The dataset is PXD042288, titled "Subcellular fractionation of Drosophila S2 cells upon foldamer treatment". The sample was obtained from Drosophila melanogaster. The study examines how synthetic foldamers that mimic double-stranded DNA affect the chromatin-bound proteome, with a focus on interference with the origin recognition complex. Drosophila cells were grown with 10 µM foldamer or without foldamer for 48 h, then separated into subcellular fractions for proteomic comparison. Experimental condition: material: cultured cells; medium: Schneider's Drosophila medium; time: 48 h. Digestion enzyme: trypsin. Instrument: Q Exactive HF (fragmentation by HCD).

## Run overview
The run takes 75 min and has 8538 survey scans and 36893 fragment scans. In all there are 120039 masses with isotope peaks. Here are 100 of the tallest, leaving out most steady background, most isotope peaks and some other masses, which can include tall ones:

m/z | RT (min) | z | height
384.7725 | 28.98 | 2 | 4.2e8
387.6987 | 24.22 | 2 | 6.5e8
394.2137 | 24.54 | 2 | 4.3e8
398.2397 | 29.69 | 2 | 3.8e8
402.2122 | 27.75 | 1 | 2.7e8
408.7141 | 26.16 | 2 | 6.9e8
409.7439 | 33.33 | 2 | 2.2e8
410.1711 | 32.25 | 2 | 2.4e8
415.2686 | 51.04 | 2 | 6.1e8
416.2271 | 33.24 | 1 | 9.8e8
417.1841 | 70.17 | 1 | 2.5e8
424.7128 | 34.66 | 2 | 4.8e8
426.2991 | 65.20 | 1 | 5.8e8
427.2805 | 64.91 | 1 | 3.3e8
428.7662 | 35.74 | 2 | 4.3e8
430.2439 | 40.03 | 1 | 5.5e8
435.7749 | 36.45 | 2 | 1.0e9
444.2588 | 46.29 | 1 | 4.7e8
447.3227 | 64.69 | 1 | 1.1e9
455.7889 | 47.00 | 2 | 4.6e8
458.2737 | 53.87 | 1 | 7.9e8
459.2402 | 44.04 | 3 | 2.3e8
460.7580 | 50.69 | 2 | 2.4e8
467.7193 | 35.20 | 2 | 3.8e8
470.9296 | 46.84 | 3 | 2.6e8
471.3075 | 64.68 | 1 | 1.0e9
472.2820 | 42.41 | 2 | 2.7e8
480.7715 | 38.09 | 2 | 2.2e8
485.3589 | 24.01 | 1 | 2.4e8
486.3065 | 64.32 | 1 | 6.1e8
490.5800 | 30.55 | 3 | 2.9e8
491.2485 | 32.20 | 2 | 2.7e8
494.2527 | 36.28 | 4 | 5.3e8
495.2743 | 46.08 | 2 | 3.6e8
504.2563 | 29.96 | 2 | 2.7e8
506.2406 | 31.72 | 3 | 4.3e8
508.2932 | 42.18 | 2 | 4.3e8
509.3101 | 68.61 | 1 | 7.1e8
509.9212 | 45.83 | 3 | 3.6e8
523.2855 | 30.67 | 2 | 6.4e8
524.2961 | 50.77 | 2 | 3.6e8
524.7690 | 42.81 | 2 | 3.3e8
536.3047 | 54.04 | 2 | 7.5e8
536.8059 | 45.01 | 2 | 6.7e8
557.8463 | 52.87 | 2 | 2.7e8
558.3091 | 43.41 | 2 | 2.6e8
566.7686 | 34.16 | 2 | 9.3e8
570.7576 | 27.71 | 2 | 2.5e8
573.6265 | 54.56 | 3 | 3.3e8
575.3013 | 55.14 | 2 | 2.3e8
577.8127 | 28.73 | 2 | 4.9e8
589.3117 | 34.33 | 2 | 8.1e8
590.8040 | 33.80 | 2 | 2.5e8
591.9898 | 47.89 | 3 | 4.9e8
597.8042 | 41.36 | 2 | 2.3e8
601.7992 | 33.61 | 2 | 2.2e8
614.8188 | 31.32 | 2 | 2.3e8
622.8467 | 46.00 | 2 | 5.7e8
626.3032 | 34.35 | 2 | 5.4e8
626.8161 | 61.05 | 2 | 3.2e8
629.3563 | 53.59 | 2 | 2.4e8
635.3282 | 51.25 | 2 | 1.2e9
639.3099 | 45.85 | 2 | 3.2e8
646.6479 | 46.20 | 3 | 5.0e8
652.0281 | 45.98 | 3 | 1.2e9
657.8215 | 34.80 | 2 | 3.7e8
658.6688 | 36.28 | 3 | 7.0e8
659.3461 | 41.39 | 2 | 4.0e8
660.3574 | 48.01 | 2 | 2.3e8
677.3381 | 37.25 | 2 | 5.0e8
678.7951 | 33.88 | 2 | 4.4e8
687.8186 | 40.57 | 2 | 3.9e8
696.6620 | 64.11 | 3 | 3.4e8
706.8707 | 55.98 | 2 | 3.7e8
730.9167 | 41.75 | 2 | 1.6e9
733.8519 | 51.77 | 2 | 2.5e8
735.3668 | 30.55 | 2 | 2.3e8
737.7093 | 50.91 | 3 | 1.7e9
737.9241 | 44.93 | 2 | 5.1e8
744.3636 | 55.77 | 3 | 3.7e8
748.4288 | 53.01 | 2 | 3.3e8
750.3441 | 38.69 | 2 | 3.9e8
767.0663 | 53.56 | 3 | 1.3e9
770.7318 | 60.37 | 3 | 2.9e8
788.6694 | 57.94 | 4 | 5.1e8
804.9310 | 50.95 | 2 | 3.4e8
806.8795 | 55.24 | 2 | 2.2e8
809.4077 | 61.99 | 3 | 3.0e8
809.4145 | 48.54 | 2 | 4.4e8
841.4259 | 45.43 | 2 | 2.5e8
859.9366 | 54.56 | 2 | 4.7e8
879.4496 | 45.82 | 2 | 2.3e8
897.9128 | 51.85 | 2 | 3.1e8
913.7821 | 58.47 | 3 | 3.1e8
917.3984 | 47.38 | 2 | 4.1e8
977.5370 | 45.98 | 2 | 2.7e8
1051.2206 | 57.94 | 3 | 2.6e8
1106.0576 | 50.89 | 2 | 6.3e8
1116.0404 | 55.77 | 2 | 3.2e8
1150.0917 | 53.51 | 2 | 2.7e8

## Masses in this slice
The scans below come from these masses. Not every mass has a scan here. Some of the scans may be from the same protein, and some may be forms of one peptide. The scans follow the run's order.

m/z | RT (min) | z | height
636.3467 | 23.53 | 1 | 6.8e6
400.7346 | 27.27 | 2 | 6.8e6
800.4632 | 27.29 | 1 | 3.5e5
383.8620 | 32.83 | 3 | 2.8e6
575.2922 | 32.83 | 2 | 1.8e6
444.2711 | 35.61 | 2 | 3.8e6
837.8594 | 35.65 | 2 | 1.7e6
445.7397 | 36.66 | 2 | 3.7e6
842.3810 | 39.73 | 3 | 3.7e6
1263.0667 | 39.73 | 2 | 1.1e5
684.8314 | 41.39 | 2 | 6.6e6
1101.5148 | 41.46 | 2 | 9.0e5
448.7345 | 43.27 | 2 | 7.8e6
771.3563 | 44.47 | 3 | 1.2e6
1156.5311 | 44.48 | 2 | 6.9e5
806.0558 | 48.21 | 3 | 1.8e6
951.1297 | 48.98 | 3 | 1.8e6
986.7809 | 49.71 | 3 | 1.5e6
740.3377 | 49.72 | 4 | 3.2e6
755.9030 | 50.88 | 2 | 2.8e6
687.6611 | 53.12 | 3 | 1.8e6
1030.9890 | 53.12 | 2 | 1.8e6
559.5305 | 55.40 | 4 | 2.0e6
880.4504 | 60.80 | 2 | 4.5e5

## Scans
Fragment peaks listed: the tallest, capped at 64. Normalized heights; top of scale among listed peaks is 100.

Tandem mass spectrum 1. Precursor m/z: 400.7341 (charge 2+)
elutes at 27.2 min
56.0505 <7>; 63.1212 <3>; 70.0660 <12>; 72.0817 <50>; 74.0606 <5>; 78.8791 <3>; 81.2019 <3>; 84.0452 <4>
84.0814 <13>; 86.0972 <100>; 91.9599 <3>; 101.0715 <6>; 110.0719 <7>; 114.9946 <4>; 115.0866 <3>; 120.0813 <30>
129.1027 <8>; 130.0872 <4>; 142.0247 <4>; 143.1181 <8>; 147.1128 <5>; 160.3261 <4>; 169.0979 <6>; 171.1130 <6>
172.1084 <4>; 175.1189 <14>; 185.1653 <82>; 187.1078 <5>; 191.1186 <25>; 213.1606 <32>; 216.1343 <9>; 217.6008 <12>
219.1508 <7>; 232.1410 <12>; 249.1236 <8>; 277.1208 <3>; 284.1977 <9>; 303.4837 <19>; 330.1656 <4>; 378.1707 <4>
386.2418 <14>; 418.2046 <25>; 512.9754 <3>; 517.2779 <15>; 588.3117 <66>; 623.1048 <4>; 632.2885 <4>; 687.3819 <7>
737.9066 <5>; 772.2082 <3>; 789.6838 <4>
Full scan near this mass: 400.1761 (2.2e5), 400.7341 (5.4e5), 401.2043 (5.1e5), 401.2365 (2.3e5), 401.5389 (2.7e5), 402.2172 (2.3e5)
Interpretation: IVAVGEGR
Confidence: near certain
Identified fragments: L/I immonium = 86.0972 | a2 = 185.1653 | y6 = 588.3117 | V immonium = 72.0817 | b2 = 213.1606 | y4 = 418.2046 | y5 = 517.2779 | y1 = 175.1189 | y2 = 232.1410 | b3 = 284.1977 | int. VA-CO = 143.1181 | y7 = 687.3819 | int. VA = 171.1130 | E-H2O immonium = 84.0452

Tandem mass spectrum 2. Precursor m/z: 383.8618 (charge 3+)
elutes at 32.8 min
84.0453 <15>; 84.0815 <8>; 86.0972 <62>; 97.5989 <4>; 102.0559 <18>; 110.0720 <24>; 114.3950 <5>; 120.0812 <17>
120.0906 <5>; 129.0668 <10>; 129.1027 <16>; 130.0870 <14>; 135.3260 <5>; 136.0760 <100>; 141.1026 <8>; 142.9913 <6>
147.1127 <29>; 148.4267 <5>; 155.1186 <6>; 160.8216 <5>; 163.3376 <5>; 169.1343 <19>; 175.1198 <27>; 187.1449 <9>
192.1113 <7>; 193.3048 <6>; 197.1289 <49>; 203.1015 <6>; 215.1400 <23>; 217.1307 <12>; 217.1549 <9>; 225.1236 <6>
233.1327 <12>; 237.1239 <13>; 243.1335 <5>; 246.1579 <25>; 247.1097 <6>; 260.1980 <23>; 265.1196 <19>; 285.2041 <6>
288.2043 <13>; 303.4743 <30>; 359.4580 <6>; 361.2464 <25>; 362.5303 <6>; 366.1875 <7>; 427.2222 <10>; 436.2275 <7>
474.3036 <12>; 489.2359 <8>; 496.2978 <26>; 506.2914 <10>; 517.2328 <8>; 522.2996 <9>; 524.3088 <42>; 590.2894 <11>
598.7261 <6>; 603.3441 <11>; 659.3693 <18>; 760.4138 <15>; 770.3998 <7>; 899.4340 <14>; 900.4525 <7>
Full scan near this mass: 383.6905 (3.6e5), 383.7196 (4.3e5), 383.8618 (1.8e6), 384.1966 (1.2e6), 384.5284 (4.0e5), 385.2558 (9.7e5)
Interpretation: M[+15.9949]LETYLHAR
Confidence: near certain
Identified fragments: Y immonium = 136.0760 | L/I immonium = 86.0972 | b2-CH4SO = 197.1289 | y1 = 175.1198 | y4 = 496.2978 | y2 = 246.1579 | H immonium = 110.0720 | E immonium = 102.0559 | y5 = 659.3693 | y6 = 760.4138 | E-H2O immonium = 84.0453 | a2 = 233.1327 | b5-CH4SO = 590.2894 | b4-CH4SO = 427.2222 | y7-H2O++ = 436.2275 | y3++ = 192.1113 | y3-NH3 = 366.1875 | precursor-CH4SO+++ = 362.5303

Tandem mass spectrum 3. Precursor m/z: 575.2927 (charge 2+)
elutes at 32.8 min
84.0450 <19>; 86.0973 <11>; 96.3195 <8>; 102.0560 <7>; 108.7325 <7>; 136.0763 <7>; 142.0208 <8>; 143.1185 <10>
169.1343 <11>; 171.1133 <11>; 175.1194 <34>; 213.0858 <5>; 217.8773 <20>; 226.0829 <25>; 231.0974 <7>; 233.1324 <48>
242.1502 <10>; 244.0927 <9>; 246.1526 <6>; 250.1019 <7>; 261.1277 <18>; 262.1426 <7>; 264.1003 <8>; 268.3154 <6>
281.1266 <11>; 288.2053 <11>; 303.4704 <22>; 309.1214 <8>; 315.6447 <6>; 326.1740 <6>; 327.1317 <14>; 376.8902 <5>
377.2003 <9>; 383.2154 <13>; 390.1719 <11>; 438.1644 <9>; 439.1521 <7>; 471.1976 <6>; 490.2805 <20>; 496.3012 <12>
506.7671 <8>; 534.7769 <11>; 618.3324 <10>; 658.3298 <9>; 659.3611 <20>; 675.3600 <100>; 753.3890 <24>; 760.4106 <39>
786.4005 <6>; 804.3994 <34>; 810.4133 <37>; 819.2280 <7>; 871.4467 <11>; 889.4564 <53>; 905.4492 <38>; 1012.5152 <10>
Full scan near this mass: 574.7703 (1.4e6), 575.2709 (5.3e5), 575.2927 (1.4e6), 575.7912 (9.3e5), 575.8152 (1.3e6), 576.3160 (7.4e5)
Same neutral mass as scan 2, in a different charge state and at about the same time. Recurring here: scan 2's y1, y2, y4, y5 and y6.
Interpretation: M[+15.9949]LETYLHAR
Confidence: near certain
Identified fragments: y7 = 889.4564 | a2 = 233.1324 | y6 = 760.4106 | y1 = 175.1194 | y5 = 659.3611 | E-H2O immonium = 84.0450 | b2 = 261.1277 | y3 = 383.2154 | y4 = 496.3012 | y7-H2O = 871.4467 | b3 = 390.1719 | L/I immonium = 86.0973 | E immonium = 102.0560 | Y immonium = 136.0763 | y2 = 246.1526 | b3-CH4SO = 326.1740

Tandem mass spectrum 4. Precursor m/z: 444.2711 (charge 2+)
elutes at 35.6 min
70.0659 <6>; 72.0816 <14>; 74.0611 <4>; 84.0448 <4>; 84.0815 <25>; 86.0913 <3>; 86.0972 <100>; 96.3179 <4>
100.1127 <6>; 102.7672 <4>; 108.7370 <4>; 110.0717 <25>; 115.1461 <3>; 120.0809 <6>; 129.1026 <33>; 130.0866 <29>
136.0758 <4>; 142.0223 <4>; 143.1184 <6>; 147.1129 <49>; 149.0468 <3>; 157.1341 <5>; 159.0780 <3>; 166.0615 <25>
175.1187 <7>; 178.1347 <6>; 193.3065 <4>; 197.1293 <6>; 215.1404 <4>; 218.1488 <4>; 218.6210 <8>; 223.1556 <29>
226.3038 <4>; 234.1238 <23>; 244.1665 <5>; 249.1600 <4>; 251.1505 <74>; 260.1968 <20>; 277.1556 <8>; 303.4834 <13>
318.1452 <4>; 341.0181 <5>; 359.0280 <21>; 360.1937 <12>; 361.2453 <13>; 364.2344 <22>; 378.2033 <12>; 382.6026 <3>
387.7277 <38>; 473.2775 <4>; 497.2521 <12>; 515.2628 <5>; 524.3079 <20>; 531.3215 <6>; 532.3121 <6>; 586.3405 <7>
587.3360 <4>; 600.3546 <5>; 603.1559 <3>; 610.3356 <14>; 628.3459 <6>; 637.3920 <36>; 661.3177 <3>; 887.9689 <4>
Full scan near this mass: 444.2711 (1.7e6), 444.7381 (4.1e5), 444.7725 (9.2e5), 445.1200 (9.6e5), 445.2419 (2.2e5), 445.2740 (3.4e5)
Interpretation: LHIYTLK
Confidence: near certain
Identified fragments: L/I immonium = 86.0972 | b2 = 251.1505 | y1 = 147.1129 | y6++ = 387.7277 | y5 = 637.3920 | y1-H2O = 129.1026 | y1-NH3 = 130.0866 | a2 = 223.1556 | K-NH3 immonium = 84.0815 | H immonium = 110.0717 | b3 = 364.2344 | y2 = 260.1968 | y4 = 524.3079 | b5-H2O = 610.3356 | y3 = 361.2453 | int. IYT-H2O = 360.1937 | int. IYT = 378.2033 | int. IY = 277.1556 | int. TL-H2O = 197.1293 | b5 = 628.3459 | int. HIYT = 515.2628 | a5 = 600.3546 | int. TL = 215.1404 | T immonium = 74.0611 | Y immonium = 136.0758 | int. IY-CO = 249.1600

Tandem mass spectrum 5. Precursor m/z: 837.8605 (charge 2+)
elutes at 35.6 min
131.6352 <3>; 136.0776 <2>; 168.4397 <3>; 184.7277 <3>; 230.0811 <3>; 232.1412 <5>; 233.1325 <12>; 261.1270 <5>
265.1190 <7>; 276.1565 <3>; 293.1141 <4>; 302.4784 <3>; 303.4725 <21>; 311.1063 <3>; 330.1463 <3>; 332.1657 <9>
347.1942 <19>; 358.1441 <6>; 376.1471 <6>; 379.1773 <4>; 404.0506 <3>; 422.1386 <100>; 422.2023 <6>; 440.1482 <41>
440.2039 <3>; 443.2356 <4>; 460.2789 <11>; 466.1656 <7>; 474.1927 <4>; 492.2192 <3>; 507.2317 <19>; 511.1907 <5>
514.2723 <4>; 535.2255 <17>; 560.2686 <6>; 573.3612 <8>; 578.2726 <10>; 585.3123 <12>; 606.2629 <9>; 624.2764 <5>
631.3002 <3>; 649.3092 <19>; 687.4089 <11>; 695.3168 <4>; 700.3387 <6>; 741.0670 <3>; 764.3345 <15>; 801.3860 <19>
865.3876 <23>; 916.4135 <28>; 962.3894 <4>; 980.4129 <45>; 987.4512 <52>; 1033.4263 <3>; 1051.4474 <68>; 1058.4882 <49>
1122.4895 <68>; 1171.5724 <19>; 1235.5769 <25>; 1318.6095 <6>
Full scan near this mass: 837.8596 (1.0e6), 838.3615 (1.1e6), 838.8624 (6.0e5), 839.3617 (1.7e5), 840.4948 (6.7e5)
Interpretation: EYM[+15.9949]IAADTDAAQM[+15.9949]GR
Confidence: near certain
Identified fragments: b3-H2O = 422.1386 | y11 = 1122.4895 | y10 = 1051.4474 | y10-CH4SO = 987.4512 | y11-CH4SO = 1058.4882 | y9 = 980.4129 | b3 = 440.1482 | y9-CH4SO = 916.4135 | y12 = 1235.5769 | y8 = 865.3876 | y6 = 649.3092 | y8-CH4SO = 801.3860 | y12-CH4SO = 1171.5724 | y4 = 507.2317 | b4-H2O = 535.2255 | y7 = 764.3345 | int. M[+15.9949]I-CO = 233.1325 | y6-CH4SO = 585.3123 | y5 = 578.2726 | int. M[+15.9949]IA = 332.1657 | b5-H2O = 606.2629 | a2 = 265.1190 | y13-CH4SO = 1318.6095 | y7-CH4SO = 700.3387 | int. M[+15.9949]I = 261.1270 | y2 = 232.1412 | b5 = 624.2764 | y9-H2O = 962.3894 | b6 = 695.3168 | b2 = 293.1141 | y5-CH4SO = 514.2723 | y4-CH4SO = 443.2356 | y3 = 379.1773 | int. YM[+15.9949] = 311.1063 | y10-H2O = 1033.4263 | Y immonium = 136.0776

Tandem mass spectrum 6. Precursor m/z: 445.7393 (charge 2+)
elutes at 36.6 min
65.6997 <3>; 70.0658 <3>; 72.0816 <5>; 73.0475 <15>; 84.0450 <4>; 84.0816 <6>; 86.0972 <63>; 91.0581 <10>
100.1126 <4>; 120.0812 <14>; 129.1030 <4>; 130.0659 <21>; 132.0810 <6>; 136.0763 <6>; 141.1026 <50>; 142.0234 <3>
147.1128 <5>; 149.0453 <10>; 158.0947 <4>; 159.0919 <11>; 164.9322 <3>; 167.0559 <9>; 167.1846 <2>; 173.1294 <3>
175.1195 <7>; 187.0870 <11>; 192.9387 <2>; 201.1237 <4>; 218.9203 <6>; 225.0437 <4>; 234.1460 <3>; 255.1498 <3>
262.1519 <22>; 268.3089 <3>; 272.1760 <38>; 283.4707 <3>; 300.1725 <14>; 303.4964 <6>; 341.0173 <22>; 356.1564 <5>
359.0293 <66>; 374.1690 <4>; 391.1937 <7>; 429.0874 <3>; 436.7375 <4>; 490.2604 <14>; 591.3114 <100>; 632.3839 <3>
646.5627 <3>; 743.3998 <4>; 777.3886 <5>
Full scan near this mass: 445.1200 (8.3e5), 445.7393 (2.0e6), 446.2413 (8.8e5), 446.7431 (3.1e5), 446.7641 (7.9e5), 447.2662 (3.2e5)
Interpretation: LWTVESR
Confidence: near certain
Identified fragments: y5 = 591.3114 | L/I immonium = 86.0972 | a2 = 272.1760 | y2 = 262.1519 | y4 = 490.2604 | b2 = 300.1725 | W immonium = 159.0919 | y3 = 391.1937 | y1 = 175.1195 | V immonium = 72.0816 | y6 = 777.3886 | int. TV = 201.1237 | y3-NH3 = 374.1690 | E-H2O immonium = 84.0450 | y1-NH3 = 158.0947 | precursor-H2O++ = 436.7375 | int. TV-CO = 173.1294

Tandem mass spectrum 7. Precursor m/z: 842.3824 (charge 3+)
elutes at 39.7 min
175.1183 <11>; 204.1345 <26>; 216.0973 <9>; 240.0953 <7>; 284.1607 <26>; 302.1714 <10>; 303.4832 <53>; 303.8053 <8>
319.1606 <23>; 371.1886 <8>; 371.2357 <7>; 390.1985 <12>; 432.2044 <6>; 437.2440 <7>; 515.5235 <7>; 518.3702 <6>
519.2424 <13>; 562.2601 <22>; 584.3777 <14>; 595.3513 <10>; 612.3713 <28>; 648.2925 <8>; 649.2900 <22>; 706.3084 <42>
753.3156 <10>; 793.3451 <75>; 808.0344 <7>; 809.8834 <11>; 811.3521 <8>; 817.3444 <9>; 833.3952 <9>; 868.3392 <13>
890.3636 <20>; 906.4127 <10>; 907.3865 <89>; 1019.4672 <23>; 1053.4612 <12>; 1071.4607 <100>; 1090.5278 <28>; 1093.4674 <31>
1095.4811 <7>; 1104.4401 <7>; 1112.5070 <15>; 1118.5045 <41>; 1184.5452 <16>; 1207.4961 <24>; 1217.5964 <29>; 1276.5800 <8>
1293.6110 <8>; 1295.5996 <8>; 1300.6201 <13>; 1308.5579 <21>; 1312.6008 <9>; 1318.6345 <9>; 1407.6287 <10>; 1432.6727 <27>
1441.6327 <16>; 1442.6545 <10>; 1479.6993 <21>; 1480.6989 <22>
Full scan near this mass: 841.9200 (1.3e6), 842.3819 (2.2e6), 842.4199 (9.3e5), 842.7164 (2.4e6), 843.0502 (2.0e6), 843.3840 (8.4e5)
Interpretation: STIYTGSHDGVVTNWNSGSGTNDR
Confidence: very likely
Identified fragments: y9 = 907.3865 | y8 = 793.3451 | y7 = 706.3084 | b11 = 1118.5045 | y10 = 1093.4674 | b12 = 1217.5964 | b14 = 1432.6727 | b3-H2O = 284.1607 | y11 = 1207.4961 | y5 = 562.2601 | y6 = 649.2900 | y12 = 1308.5579 | y9-NH3 = 890.3636 | b13-H2O = 1300.6201 | y1 = 175.1183 | b15++ = 809.8834 | b3 = 302.1714 | y13 = 1407.6287 | int. TN = 216.0973 | b13 = 1318.6345

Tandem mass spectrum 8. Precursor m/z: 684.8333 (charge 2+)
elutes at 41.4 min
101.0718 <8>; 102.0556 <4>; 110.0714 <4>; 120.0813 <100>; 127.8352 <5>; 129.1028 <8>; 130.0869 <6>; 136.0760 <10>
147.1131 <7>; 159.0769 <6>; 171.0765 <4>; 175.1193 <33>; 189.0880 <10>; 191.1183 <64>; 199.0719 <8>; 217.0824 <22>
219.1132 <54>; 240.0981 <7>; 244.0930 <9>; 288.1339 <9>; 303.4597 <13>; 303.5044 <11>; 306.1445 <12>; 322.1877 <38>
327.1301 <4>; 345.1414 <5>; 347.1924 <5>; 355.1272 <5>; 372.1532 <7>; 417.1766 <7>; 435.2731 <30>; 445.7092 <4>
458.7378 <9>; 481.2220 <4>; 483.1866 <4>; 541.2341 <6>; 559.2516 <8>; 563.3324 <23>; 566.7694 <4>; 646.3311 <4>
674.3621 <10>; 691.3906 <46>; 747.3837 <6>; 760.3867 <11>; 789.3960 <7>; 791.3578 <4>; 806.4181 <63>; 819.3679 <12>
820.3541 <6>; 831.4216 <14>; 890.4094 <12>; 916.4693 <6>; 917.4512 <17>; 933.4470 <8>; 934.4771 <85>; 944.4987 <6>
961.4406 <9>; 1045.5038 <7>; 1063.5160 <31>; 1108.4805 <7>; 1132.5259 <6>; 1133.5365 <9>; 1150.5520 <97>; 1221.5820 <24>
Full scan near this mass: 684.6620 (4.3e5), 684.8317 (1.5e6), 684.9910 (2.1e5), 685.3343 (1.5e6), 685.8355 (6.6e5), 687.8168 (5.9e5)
Interpretation: FASEQDQQLFR
Confidence: near certain
Identified fragments: F immonium = 120.0813 | y9 = 1150.5520 | y7 = 934.4771 | a2 = 191.1183 | y6 = 806.4181 | b2 = 219.1132 | y5 = 691.3906 | y2 = 322.1877 | y1 = 175.1193 | y8 = 1063.5160 | y3 = 435.2731 | y10 = 1221.5820 | y4 = 563.3324 | int. SE = 217.0824 | y7-NH3 = 917.4512 | b3 = 306.1445 | int. SE-CO = 189.0880 | y5-NH3 = 674.3621 | b3-H2O = 288.1339 | y7-H2O++ = 458.7378 | int. QD = 244.0930 | Q immonium = 101.0718 | int. SE-H2O = 199.0719 | int. QDQ = 372.1532 | y8-H2O = 1045.5038 | b4-H2O = 417.1766 | y6-NH3 = 789.3960 | int. AS = 159.0769 | y7-H2O = 916.4693 | int. SEQ = 345.1414 | E immonium = 102.0556 | int. SEQ-H2O = 327.1301 | y9-H2O++ = 566.7694

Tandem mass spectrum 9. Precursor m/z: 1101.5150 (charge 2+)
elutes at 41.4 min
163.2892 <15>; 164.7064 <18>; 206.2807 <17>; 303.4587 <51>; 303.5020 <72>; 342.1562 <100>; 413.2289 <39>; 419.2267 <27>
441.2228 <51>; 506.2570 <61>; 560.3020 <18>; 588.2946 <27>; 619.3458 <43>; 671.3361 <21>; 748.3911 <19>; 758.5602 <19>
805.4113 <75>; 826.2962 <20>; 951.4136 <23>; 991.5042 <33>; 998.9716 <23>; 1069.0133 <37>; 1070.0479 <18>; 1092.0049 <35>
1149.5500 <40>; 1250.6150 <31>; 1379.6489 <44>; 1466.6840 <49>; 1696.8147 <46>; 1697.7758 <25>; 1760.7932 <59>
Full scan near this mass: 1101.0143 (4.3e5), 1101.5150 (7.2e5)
Interpretation: FGHVFM[+15.9949]SETGTSVGEISGQSK isolated at M+1
Confidence: near certain
Identified fragments: b3 = 342.1562 | y8 = 805.4113 | y5 = 506.2570 | y17 = 1760.7932 | b4 = 441.2228 | y15 = 1466.6840 | y14 = 1379.6489 | y6 = 619.3458 | a4 = 413.2289 | precursor-CH4SO++ = 1069.0133 | precursor-H2O++ = 1092.0049 | y10 = 991.5042 | y13 = 1250.6150 | b5 = 588.2946 | y4 = 419.2267 | b8 = 951.4136 | y19++ = 998.9716 | y7 = 748.3911 | a5 = 560.3020

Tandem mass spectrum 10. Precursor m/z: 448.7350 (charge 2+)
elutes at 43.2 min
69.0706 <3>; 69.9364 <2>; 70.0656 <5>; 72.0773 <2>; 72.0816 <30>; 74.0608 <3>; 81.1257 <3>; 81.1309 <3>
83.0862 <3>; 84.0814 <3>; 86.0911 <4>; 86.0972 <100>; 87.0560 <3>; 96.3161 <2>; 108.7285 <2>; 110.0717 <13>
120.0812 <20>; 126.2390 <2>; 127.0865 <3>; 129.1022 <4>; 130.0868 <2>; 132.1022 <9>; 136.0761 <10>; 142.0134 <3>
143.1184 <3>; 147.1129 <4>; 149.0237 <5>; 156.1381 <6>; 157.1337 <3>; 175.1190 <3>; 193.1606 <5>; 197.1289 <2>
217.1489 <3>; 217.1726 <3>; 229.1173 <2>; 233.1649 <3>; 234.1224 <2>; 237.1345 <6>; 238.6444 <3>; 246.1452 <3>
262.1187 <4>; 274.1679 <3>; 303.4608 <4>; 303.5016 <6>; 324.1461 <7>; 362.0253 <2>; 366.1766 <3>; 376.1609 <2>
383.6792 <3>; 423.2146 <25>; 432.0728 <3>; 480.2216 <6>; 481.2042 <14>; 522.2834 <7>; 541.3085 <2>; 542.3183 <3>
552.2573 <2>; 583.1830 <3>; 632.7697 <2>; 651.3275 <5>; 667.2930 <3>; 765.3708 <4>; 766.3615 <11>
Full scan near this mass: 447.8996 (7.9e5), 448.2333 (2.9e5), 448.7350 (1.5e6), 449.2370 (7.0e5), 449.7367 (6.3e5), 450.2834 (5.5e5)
Interpretation: VWHVENI
Confidence: very likely
Identified fragments: L/I immonium = 86.0972 | V immonium = 72.0816 | b3 = 423.2146 | H immonium = 110.0717 | y1 = 132.1022 | b4 = 522.2834 | int. WH = 324.1461 | int. HV = 237.1345 | int. HVEN = 480.2216 | b5 = 651.3275 | b6 = 765.3708 | y2 = 246.1452 | N immonium = 87.0560 | int. HVE = 366.1766 | y2-NH3 = 229.1173 | int. WHVE = 552.2573

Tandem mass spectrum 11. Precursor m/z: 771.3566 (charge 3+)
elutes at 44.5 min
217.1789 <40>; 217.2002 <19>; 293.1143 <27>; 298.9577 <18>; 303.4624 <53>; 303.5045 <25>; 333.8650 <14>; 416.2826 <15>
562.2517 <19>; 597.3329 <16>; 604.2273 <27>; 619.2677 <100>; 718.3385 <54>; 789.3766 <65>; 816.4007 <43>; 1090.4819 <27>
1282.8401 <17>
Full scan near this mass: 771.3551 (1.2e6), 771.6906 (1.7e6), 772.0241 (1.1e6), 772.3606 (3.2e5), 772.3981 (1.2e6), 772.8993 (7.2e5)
Interpretation: YEASSIAVNADTSDVAVGGDDQK
Confidence: very likely
Identified fragments: y6 = 619.2677 | y8 = 789.3766 | y7 = 718.3385 | b2 = 293.1143 | y5 = 562.2517

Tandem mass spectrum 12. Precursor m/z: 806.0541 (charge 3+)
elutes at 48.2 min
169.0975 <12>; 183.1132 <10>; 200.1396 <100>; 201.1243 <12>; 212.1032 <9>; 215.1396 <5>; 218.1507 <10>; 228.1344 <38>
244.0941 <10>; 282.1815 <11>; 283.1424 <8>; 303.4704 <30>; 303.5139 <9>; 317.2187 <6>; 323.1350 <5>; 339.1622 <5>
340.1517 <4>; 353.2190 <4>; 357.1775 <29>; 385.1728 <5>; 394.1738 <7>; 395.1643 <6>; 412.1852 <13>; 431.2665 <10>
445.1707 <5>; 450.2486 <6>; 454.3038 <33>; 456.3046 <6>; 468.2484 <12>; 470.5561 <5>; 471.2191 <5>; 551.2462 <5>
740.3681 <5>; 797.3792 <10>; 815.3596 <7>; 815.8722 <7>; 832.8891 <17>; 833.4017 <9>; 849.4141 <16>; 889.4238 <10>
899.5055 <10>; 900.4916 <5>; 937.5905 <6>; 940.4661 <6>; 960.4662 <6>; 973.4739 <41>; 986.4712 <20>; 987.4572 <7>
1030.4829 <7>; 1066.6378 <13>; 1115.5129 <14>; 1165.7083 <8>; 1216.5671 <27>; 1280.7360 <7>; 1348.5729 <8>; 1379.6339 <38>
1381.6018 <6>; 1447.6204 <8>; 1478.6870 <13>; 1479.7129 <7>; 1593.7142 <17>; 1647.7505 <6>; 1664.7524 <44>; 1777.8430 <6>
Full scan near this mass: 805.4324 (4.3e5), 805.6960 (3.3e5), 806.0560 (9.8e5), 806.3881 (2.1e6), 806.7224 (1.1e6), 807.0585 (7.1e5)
Interpretation: NIENPAIADVYTEHSC[+58.0055]AVNVAK
Confidence: very likely
Identified fragments: a2 = 200.1396 | y15 = 1664.7524 | y18++ = 973.4739 | b2 = 228.1344 | y12 = 1379.6339 | b3 = 357.1775 | y11 = 1216.5671 | y9 = 986.4712 | y14 = 1593.7142 | y15++ = 832.8891 | y8 = 849.4141 | y10 = 1115.5129 | y13 = 1478.6870 | int. ENPA = 412.1852 | int. PA = 169.0975 | y2-NH3 = 201.1243 | int. PAIAD = 468.2484 | int. PAI = 282.1815 | y2 = 218.1507 | int. EN = 244.0941 | y16++ = 889.4238 | y14++ = 797.3792 | y4 = 431.2665 | int. NP = 212.1032 | int. NPA = 283.1424 | y19++ = 1030.4829 | y16 = 1777.8430 | y3 = 317.2187 | y15-NH3 = 1647.7505 | b4 = 471.2191 | b5-NH3 = 551.2462 | b3-H2O = 339.1622 | b3-NH3 = 340.1517 | int. PAIA = 353.2190

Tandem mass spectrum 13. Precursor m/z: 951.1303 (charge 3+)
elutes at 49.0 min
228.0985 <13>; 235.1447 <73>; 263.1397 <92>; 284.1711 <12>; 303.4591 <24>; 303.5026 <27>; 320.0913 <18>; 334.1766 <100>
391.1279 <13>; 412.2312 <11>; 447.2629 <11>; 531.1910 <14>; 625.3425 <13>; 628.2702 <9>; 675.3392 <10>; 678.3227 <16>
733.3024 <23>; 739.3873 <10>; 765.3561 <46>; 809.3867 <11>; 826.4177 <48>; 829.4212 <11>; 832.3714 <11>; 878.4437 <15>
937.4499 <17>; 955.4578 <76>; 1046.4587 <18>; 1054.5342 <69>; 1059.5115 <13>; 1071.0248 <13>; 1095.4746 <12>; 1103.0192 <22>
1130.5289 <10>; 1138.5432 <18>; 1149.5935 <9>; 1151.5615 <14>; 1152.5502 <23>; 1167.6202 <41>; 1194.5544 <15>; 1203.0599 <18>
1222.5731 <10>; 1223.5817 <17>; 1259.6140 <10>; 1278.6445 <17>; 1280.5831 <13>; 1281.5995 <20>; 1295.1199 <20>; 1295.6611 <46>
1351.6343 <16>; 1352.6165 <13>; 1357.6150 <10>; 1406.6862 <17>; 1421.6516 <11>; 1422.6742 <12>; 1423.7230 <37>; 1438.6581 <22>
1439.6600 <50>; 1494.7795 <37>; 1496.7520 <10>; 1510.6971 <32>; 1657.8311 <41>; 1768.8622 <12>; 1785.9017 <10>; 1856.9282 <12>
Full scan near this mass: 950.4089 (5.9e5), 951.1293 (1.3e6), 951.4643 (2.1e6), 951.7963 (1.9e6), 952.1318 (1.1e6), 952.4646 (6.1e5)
Interpretation: VYAIEASNM[+15.9949]AQYAQQLVESNNVQHK
Confidence: near certain
Identified fragments: b3 = 334.1766 | b2 = 263.1397 | y8 = 955.4578 | a2 = 235.1447 | y9 = 1054.5342 | y7 = 826.4177 | y11 = 1295.6611 | y10 = 1167.6202 | y14 = 1657.8311 | y13 = 1494.7795 | y12 = 1423.7230 | y19++ = 1103.0192 | y23++ = 1295.1199 | y21++ = 1203.0599 | y20++ = 1138.5432 | y11-NH3 = 1278.6445 | y8-H2O = 937.4499 | y12-NH3 = 1406.6862 | b11 = 1194.5544 | y19-CH4SO++ = 1071.0248 | y5 = 625.3425 | y18++ = 1059.5115 | y16 = 1856.9282 | y2 = 284.1711 | y15-NH3 = 1768.8622 | b4 = 447.2629 | y7-NH3 = 809.3867 | y3 = 412.2312 | y14++ = 829.4212 | b12 = 1357.6150 | y6 = 739.3873 | y15 = 1785.9017 | y22++ = 1259.6140 | y10-H2O = 1149.5935

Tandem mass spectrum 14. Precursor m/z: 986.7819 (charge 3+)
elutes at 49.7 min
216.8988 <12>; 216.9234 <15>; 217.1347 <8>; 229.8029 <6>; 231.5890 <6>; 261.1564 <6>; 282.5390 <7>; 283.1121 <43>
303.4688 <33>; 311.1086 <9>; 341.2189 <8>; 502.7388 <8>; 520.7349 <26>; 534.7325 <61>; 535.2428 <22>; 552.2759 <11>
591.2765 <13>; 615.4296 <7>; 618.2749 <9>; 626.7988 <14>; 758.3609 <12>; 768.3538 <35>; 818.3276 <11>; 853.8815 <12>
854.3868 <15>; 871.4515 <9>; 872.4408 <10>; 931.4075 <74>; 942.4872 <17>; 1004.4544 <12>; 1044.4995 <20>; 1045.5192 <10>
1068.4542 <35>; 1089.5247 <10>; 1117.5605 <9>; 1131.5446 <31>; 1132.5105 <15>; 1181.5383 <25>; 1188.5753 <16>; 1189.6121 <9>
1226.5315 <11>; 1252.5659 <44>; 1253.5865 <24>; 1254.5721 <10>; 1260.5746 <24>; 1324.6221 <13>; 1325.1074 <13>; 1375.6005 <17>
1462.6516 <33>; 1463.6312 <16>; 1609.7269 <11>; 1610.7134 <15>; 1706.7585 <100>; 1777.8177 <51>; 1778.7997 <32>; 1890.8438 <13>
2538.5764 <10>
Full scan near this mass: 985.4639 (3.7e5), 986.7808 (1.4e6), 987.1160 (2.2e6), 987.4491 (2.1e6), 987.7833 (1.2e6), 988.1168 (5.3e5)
Interpretation: M[+15.9949]YPTHGDLHIAPFSDESLYSEQYNK
Confidence: near certain
Identified fragments: y14 = 1706.7585 | b8 = 931.4075 | b9++ = 534.7325 | y15 = 1777.8177 | b11 = 1252.5659 | a2 = 283.1121 | b9 = 1068.4542 | y6 = 768.3538 | y12 = 1462.6516 | y9 = 1131.5446 | b10 = 1181.5383 | y10 = 1260.5746 | y4-NH3 = 535.2428 | y8 = 1044.4995 | y11 = 1375.6005 | b11-CH4SO = 1188.5753 | y14++ iso1 = 854.3868 | b11++ = 626.7988 | y23++ = 1324.6221 | b10++ = 591.2765 | y16 = 1890.8438 | y14++ = 853.8815 | b9-CH4SO = 1004.4544 | y13 = 1609.7269 | b7 = 818.3276 | y4 = 552.2759 | b2 = 311.1086 | y2 = 261.1564

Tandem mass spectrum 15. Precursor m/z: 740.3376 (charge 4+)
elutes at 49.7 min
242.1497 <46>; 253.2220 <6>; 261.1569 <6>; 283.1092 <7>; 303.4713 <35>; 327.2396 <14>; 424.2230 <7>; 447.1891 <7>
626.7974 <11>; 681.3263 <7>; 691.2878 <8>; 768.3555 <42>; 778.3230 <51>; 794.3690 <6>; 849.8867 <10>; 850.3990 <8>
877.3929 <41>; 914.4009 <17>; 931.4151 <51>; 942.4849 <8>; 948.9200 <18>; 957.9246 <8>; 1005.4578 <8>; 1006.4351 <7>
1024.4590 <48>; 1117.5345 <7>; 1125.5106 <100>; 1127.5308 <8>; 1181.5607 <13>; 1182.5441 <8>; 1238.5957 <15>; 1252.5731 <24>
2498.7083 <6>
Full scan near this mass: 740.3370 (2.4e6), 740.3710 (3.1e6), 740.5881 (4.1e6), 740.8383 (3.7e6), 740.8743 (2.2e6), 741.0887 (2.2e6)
Same neutral mass as scan 14, in a different charge state and at about the same time. Recurring here: that scan's b8, b10, b11, b11++, y2 and y6.
Interpretation: M[+15.9949]YPTHGDLHIAPFSDESLYSEQYNK
Confidence: very likely
Identified fragments: b8 = 931.4151 | y6 = 768.3555 | b11 = 1252.5731 | b17-H2O++ = 948.9200 | b16++ = 914.4009 | b10 = 1181.5607 | b11++ = 626.7974 | b15++ = 849.8867 | b17++ = 957.9246 | b18-H2O++ = 1005.4578 | int. PFSD = 447.1891 | y3 = 424.2230 | a2 = 283.1092 | y5 = 681.3263 | y2 = 261.1569
Probable second peptide in the scan: GLAITFVSDENDAK (2+), giving b3 = 242.1497 | y6 = 691.2878 | y7 = 778.3230 | y8 = 877.3929 | y9 = 1024.4590 | y10 = 1125.5106 | y11 = 1238.5957

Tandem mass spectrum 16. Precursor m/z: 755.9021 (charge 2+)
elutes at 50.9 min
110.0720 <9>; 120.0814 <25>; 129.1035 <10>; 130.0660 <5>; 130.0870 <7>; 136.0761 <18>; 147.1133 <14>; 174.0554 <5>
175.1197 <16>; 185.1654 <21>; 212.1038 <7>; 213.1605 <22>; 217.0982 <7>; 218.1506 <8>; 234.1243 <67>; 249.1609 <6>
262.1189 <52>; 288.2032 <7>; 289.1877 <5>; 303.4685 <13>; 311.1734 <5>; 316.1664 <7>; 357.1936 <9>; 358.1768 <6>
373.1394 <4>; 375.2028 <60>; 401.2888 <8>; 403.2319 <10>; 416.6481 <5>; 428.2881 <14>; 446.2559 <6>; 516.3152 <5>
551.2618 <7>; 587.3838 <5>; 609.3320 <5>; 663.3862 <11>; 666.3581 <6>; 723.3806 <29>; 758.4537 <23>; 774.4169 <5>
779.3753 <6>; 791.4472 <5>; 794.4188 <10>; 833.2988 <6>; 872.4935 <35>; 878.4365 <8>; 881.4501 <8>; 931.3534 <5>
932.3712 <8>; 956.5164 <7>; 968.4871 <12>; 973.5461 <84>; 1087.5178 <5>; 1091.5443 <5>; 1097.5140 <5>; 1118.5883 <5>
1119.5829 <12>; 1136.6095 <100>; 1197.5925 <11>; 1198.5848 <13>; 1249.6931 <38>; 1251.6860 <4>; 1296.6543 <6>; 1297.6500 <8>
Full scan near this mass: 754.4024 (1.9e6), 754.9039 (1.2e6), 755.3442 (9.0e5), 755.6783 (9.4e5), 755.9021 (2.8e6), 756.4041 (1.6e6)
Interpretation: NFLYTNGNSVIIR
Confidence: near certain
Identified fragments: y10 = 1136.6095 | y9 = 973.5461 | a2 = 234.1243 | b3 = 375.2028 | b2 = 262.1189 | y11 = 1249.6931 | y8 = 872.4935 | F immonium = 120.0814 | y7 = 758.4537 | int. VI = 213.1605 | int. VI-CO = 185.1654 | Y immonium = 136.0761 | y1 = 175.1197 | y10-NH3 = 1119.5829 | b3-H2O = 357.1936 | y3 = 401.2888 | y9-NH3 = 956.5164 | y2 = 288.2032 | b3-NH3 = 358.1768 | y5 = 587.3838 | y10-H2O = 1118.5883

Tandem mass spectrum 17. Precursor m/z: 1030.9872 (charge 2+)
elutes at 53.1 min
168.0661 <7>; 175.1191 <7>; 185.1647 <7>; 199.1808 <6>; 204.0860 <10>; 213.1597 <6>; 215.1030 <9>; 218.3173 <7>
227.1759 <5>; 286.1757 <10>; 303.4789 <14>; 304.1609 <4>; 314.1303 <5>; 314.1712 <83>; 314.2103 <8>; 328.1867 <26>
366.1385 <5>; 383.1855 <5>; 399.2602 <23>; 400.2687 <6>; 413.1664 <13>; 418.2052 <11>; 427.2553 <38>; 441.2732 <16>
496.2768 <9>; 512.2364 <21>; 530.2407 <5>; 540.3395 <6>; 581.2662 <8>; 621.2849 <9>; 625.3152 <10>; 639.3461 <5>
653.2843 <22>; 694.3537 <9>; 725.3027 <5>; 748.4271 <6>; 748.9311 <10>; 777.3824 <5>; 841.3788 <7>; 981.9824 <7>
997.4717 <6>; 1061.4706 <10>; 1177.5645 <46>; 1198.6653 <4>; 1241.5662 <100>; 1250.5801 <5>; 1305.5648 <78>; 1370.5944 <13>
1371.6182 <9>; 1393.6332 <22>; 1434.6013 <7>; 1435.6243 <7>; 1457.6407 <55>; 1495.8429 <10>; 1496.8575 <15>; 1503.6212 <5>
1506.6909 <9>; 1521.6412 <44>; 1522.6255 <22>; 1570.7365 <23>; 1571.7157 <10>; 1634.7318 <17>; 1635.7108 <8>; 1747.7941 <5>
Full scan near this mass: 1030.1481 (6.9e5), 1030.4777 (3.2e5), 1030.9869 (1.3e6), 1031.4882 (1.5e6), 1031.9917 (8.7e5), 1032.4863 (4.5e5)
Interpretation: VDVIISEPM[+15.9949]GYM[+15.9949]LYNER
Confidence: near certain
Identified fragments: y10-CH4SO = 1241.5662 | b3 = 314.1712 | y10 = 1305.5648 | y12-CH4SO = 1457.6407 | y12 = 1521.6412 | b4 = 427.2553 | int. DVI = 328.1867 | a4 = 399.2602 | y10++ = 653.2843 | y13 = 1634.7318 | int. DVII = 441.2732 | y3 = 418.2052 | a3 = 286.1757 | y8 = 1061.4706 | b2 = 215.1030 | y5 = 694.3537 | y10-CH4SO++ = 621.2849 | int. IIS = 314.2103 | y4 = 581.2662 | y6 = 841.3788 | y11 = 1434.6013 | y1 = 175.1191 | y8-CH4SO = 997.4717 | b5 = 540.3395 | y12-H2O = 1503.6212 | y14 = 1747.7941 | int. PM[+15.9949]GYM[+15.9949]L = 725.3027 | y2 = 304.1609

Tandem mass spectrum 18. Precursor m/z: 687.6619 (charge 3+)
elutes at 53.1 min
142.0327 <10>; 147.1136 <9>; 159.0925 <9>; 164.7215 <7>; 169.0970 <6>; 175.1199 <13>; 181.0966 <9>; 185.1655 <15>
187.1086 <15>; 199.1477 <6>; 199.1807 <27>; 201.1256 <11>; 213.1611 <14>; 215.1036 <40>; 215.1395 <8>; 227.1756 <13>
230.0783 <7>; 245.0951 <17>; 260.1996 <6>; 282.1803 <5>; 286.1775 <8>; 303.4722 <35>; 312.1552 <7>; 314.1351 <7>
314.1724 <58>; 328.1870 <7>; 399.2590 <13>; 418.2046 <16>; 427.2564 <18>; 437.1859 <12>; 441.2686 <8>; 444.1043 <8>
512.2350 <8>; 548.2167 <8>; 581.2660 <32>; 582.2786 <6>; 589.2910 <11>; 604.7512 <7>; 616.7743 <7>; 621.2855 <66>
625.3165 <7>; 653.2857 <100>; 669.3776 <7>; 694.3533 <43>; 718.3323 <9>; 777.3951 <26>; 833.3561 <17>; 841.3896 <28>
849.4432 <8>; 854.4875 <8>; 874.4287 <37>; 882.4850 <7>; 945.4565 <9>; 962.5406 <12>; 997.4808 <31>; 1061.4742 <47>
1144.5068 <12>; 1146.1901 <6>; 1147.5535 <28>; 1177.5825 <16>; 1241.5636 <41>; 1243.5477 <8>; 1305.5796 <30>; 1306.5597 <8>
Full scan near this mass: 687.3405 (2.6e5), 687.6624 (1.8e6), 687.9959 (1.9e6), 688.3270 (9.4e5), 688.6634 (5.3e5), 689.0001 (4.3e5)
Same neutral mass as scan 17, at another charge and at about the same time. Shared peaks include scan 17's b4, y1, y3, y4, y5, y6, y8 and y10++.
Interpretation: VDVIISEPM[+15.9949]GYM[+15.9949]LYNER
Confidence: near certain
Identified fragments: y10++ = 653.2857 | y10-CH4SO++ = 621.2855 | b3 = 314.1724 | y8 = 1061.4742 | y5 = 694.3533 | y10-CH4SO = 1241.5636 | b2 = 215.1036 | y4 = 581.2660 | y8-CH4SO = 997.4808 | y6 = 841.3896 | int. II-CO = 199.1807 | y6-CH4SO = 777.3951 | b4 = 427.2564 | int. PM[+15.9949] = 245.0951 | y3 = 418.2046 | a2 = 187.1086 | int. VI-CO = 185.1655 | int. VI = 213.1611 | y1 = 175.1199 | int. II = 227.1756 | a4 = 399.2590 | y9-CH4SO = 1144.5068 | int. IS = 201.1256 | a3 = 286.1775 | int. DVII = 441.2686 | int. SEP = 314.1351 | int. DVI = 328.1870

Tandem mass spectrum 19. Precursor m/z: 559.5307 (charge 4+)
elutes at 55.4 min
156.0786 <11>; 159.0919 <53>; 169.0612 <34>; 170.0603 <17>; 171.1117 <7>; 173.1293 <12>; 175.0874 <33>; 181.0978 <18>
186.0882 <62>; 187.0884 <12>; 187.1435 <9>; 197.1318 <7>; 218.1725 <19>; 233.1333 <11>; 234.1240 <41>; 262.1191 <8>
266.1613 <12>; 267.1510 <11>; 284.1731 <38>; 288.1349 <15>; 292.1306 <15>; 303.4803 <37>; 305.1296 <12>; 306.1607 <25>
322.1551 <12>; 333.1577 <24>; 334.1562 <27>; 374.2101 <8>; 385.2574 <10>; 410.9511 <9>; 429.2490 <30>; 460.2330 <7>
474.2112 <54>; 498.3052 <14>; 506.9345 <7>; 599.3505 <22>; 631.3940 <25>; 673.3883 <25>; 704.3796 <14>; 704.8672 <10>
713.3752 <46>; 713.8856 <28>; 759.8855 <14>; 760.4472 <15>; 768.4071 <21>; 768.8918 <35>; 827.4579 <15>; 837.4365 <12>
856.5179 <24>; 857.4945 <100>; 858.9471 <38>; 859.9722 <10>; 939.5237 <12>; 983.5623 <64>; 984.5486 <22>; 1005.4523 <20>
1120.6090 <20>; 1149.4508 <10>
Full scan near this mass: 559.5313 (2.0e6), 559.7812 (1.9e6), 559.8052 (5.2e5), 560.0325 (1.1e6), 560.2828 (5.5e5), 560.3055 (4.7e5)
Interpretation: ANFWYQSAFHGVDLTTLHK
Confidence: near certain
Identified fragments: y9 = 983.5623 | b2 = 186.0882 | W immonium = 159.0919 | y13++ = 713.3752 | y15++ = 858.9471 | y2 = 284.1731 | y14-NH3++ = 768.8918 | b2-NH3 = 169.0612 | b3 = 333.1577 | y5 = 599.3505 | y14-H2O++ = 768.4071 | y10 = 1120.6090 | y7 = 827.4579 | y4 = 498.3052 | y13-H2O++ = 704.3796 | y2-H2O = 266.1613 | y13-NH3++ = 704.8672 | y10+++ = 374.2101

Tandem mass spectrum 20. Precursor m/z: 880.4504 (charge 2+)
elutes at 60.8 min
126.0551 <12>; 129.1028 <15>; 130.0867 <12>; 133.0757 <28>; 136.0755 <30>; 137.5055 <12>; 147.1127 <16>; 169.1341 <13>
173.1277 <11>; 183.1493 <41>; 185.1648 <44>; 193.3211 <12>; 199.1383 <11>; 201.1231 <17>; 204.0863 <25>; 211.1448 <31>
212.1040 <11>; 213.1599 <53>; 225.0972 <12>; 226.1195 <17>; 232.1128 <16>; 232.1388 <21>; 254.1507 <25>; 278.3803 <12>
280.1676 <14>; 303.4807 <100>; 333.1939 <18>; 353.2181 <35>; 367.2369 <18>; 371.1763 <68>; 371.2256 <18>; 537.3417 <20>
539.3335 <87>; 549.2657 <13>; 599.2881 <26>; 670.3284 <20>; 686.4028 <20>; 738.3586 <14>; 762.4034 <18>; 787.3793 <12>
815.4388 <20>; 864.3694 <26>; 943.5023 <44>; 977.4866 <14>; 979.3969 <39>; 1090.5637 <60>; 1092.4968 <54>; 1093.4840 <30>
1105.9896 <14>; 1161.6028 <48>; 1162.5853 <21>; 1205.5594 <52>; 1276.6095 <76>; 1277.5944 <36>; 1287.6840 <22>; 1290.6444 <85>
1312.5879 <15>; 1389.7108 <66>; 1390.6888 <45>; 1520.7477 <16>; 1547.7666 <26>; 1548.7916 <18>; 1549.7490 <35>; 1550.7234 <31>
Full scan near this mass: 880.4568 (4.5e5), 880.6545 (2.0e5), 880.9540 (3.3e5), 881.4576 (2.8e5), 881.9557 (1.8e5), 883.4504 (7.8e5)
Interpretation: no reliable match

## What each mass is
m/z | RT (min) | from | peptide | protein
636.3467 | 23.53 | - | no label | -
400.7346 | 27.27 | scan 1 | IVAVGEGR | flr
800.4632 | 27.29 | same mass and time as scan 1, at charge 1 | IVAVGEGR | flr
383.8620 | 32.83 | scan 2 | M[+15.9949]LETYLHAR | Art4
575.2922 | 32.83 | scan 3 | M[+15.9949]LETYLHAR | Art4
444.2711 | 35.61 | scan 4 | LHIYTLK | flr
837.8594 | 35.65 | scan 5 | EYM[+15.9949]IAADTDAAQM[+15.9949]GR | Art4
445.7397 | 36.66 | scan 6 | LWTVESR | flr
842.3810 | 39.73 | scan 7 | STIYTGSHDGVVTNWNSGSGTNDR | flr
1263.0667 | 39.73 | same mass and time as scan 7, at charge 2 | STIYTGSHDGVVTNWNSGSGTNDR | flr
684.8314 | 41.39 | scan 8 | FASEQDQQLFR | Art4
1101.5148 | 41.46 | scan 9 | FGHVFM[+15.9949]SETGTSVGEISGQSK isolated at M+1 | flr
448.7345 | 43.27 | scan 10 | VWHVENI | flr
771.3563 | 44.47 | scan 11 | YEASSIAVNADTSDVAVGGDDQK | flr
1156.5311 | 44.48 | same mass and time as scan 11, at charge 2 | YEASSIAVNADTSDVAVGGDDQK | flr
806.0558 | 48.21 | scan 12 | NIENPAIADVYTEHSC[+58.0055]AVNVAK | flr
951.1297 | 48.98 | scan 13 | VYAIEASNM[+15.9949]AQYAQQLVESNNVQHK | Art4
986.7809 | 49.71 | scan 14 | M[+15.9949]YPTHGDLHIAPFSDESLYSEQYNK | Art4
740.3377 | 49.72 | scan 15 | M[+15.9949]YPTHGDLHIAPFSDESLYSEQYNK | Art4
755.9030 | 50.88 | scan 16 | NFLYTNGNSVIIR | flr
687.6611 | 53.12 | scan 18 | VDVIISEPM[+15.9949]GYM[+15.9949]LYNER | Art4
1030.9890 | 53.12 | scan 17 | VDVIISEPM[+15.9949]GYM[+15.9949]LYNER | Art4
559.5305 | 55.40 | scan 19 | ANFWYQSAFHGVDLTTLHK | Art4
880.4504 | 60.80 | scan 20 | no label | -

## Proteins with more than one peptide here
- Scans 1, 4, 6, 7, 9, 10, 11, 12 and 16: 9 peptides of Actin-interacting protein 1 (flr, Q9VU68). These scans cover residues 37-71, 123-130, 133-153, 265-271, 338-361, 447-476 and 602-608 of its 608 residues.
- Scans 2, 3, 5, 8, 13, 14, 15, 17, 18 and 19: 7 peptides of Probable histone-arginine methyltransferase CARMER (Art4, Q9VH48). These scans cover residues 77-91, 107-117, 205-229, 246-271 and 280-323 of its 530 residues.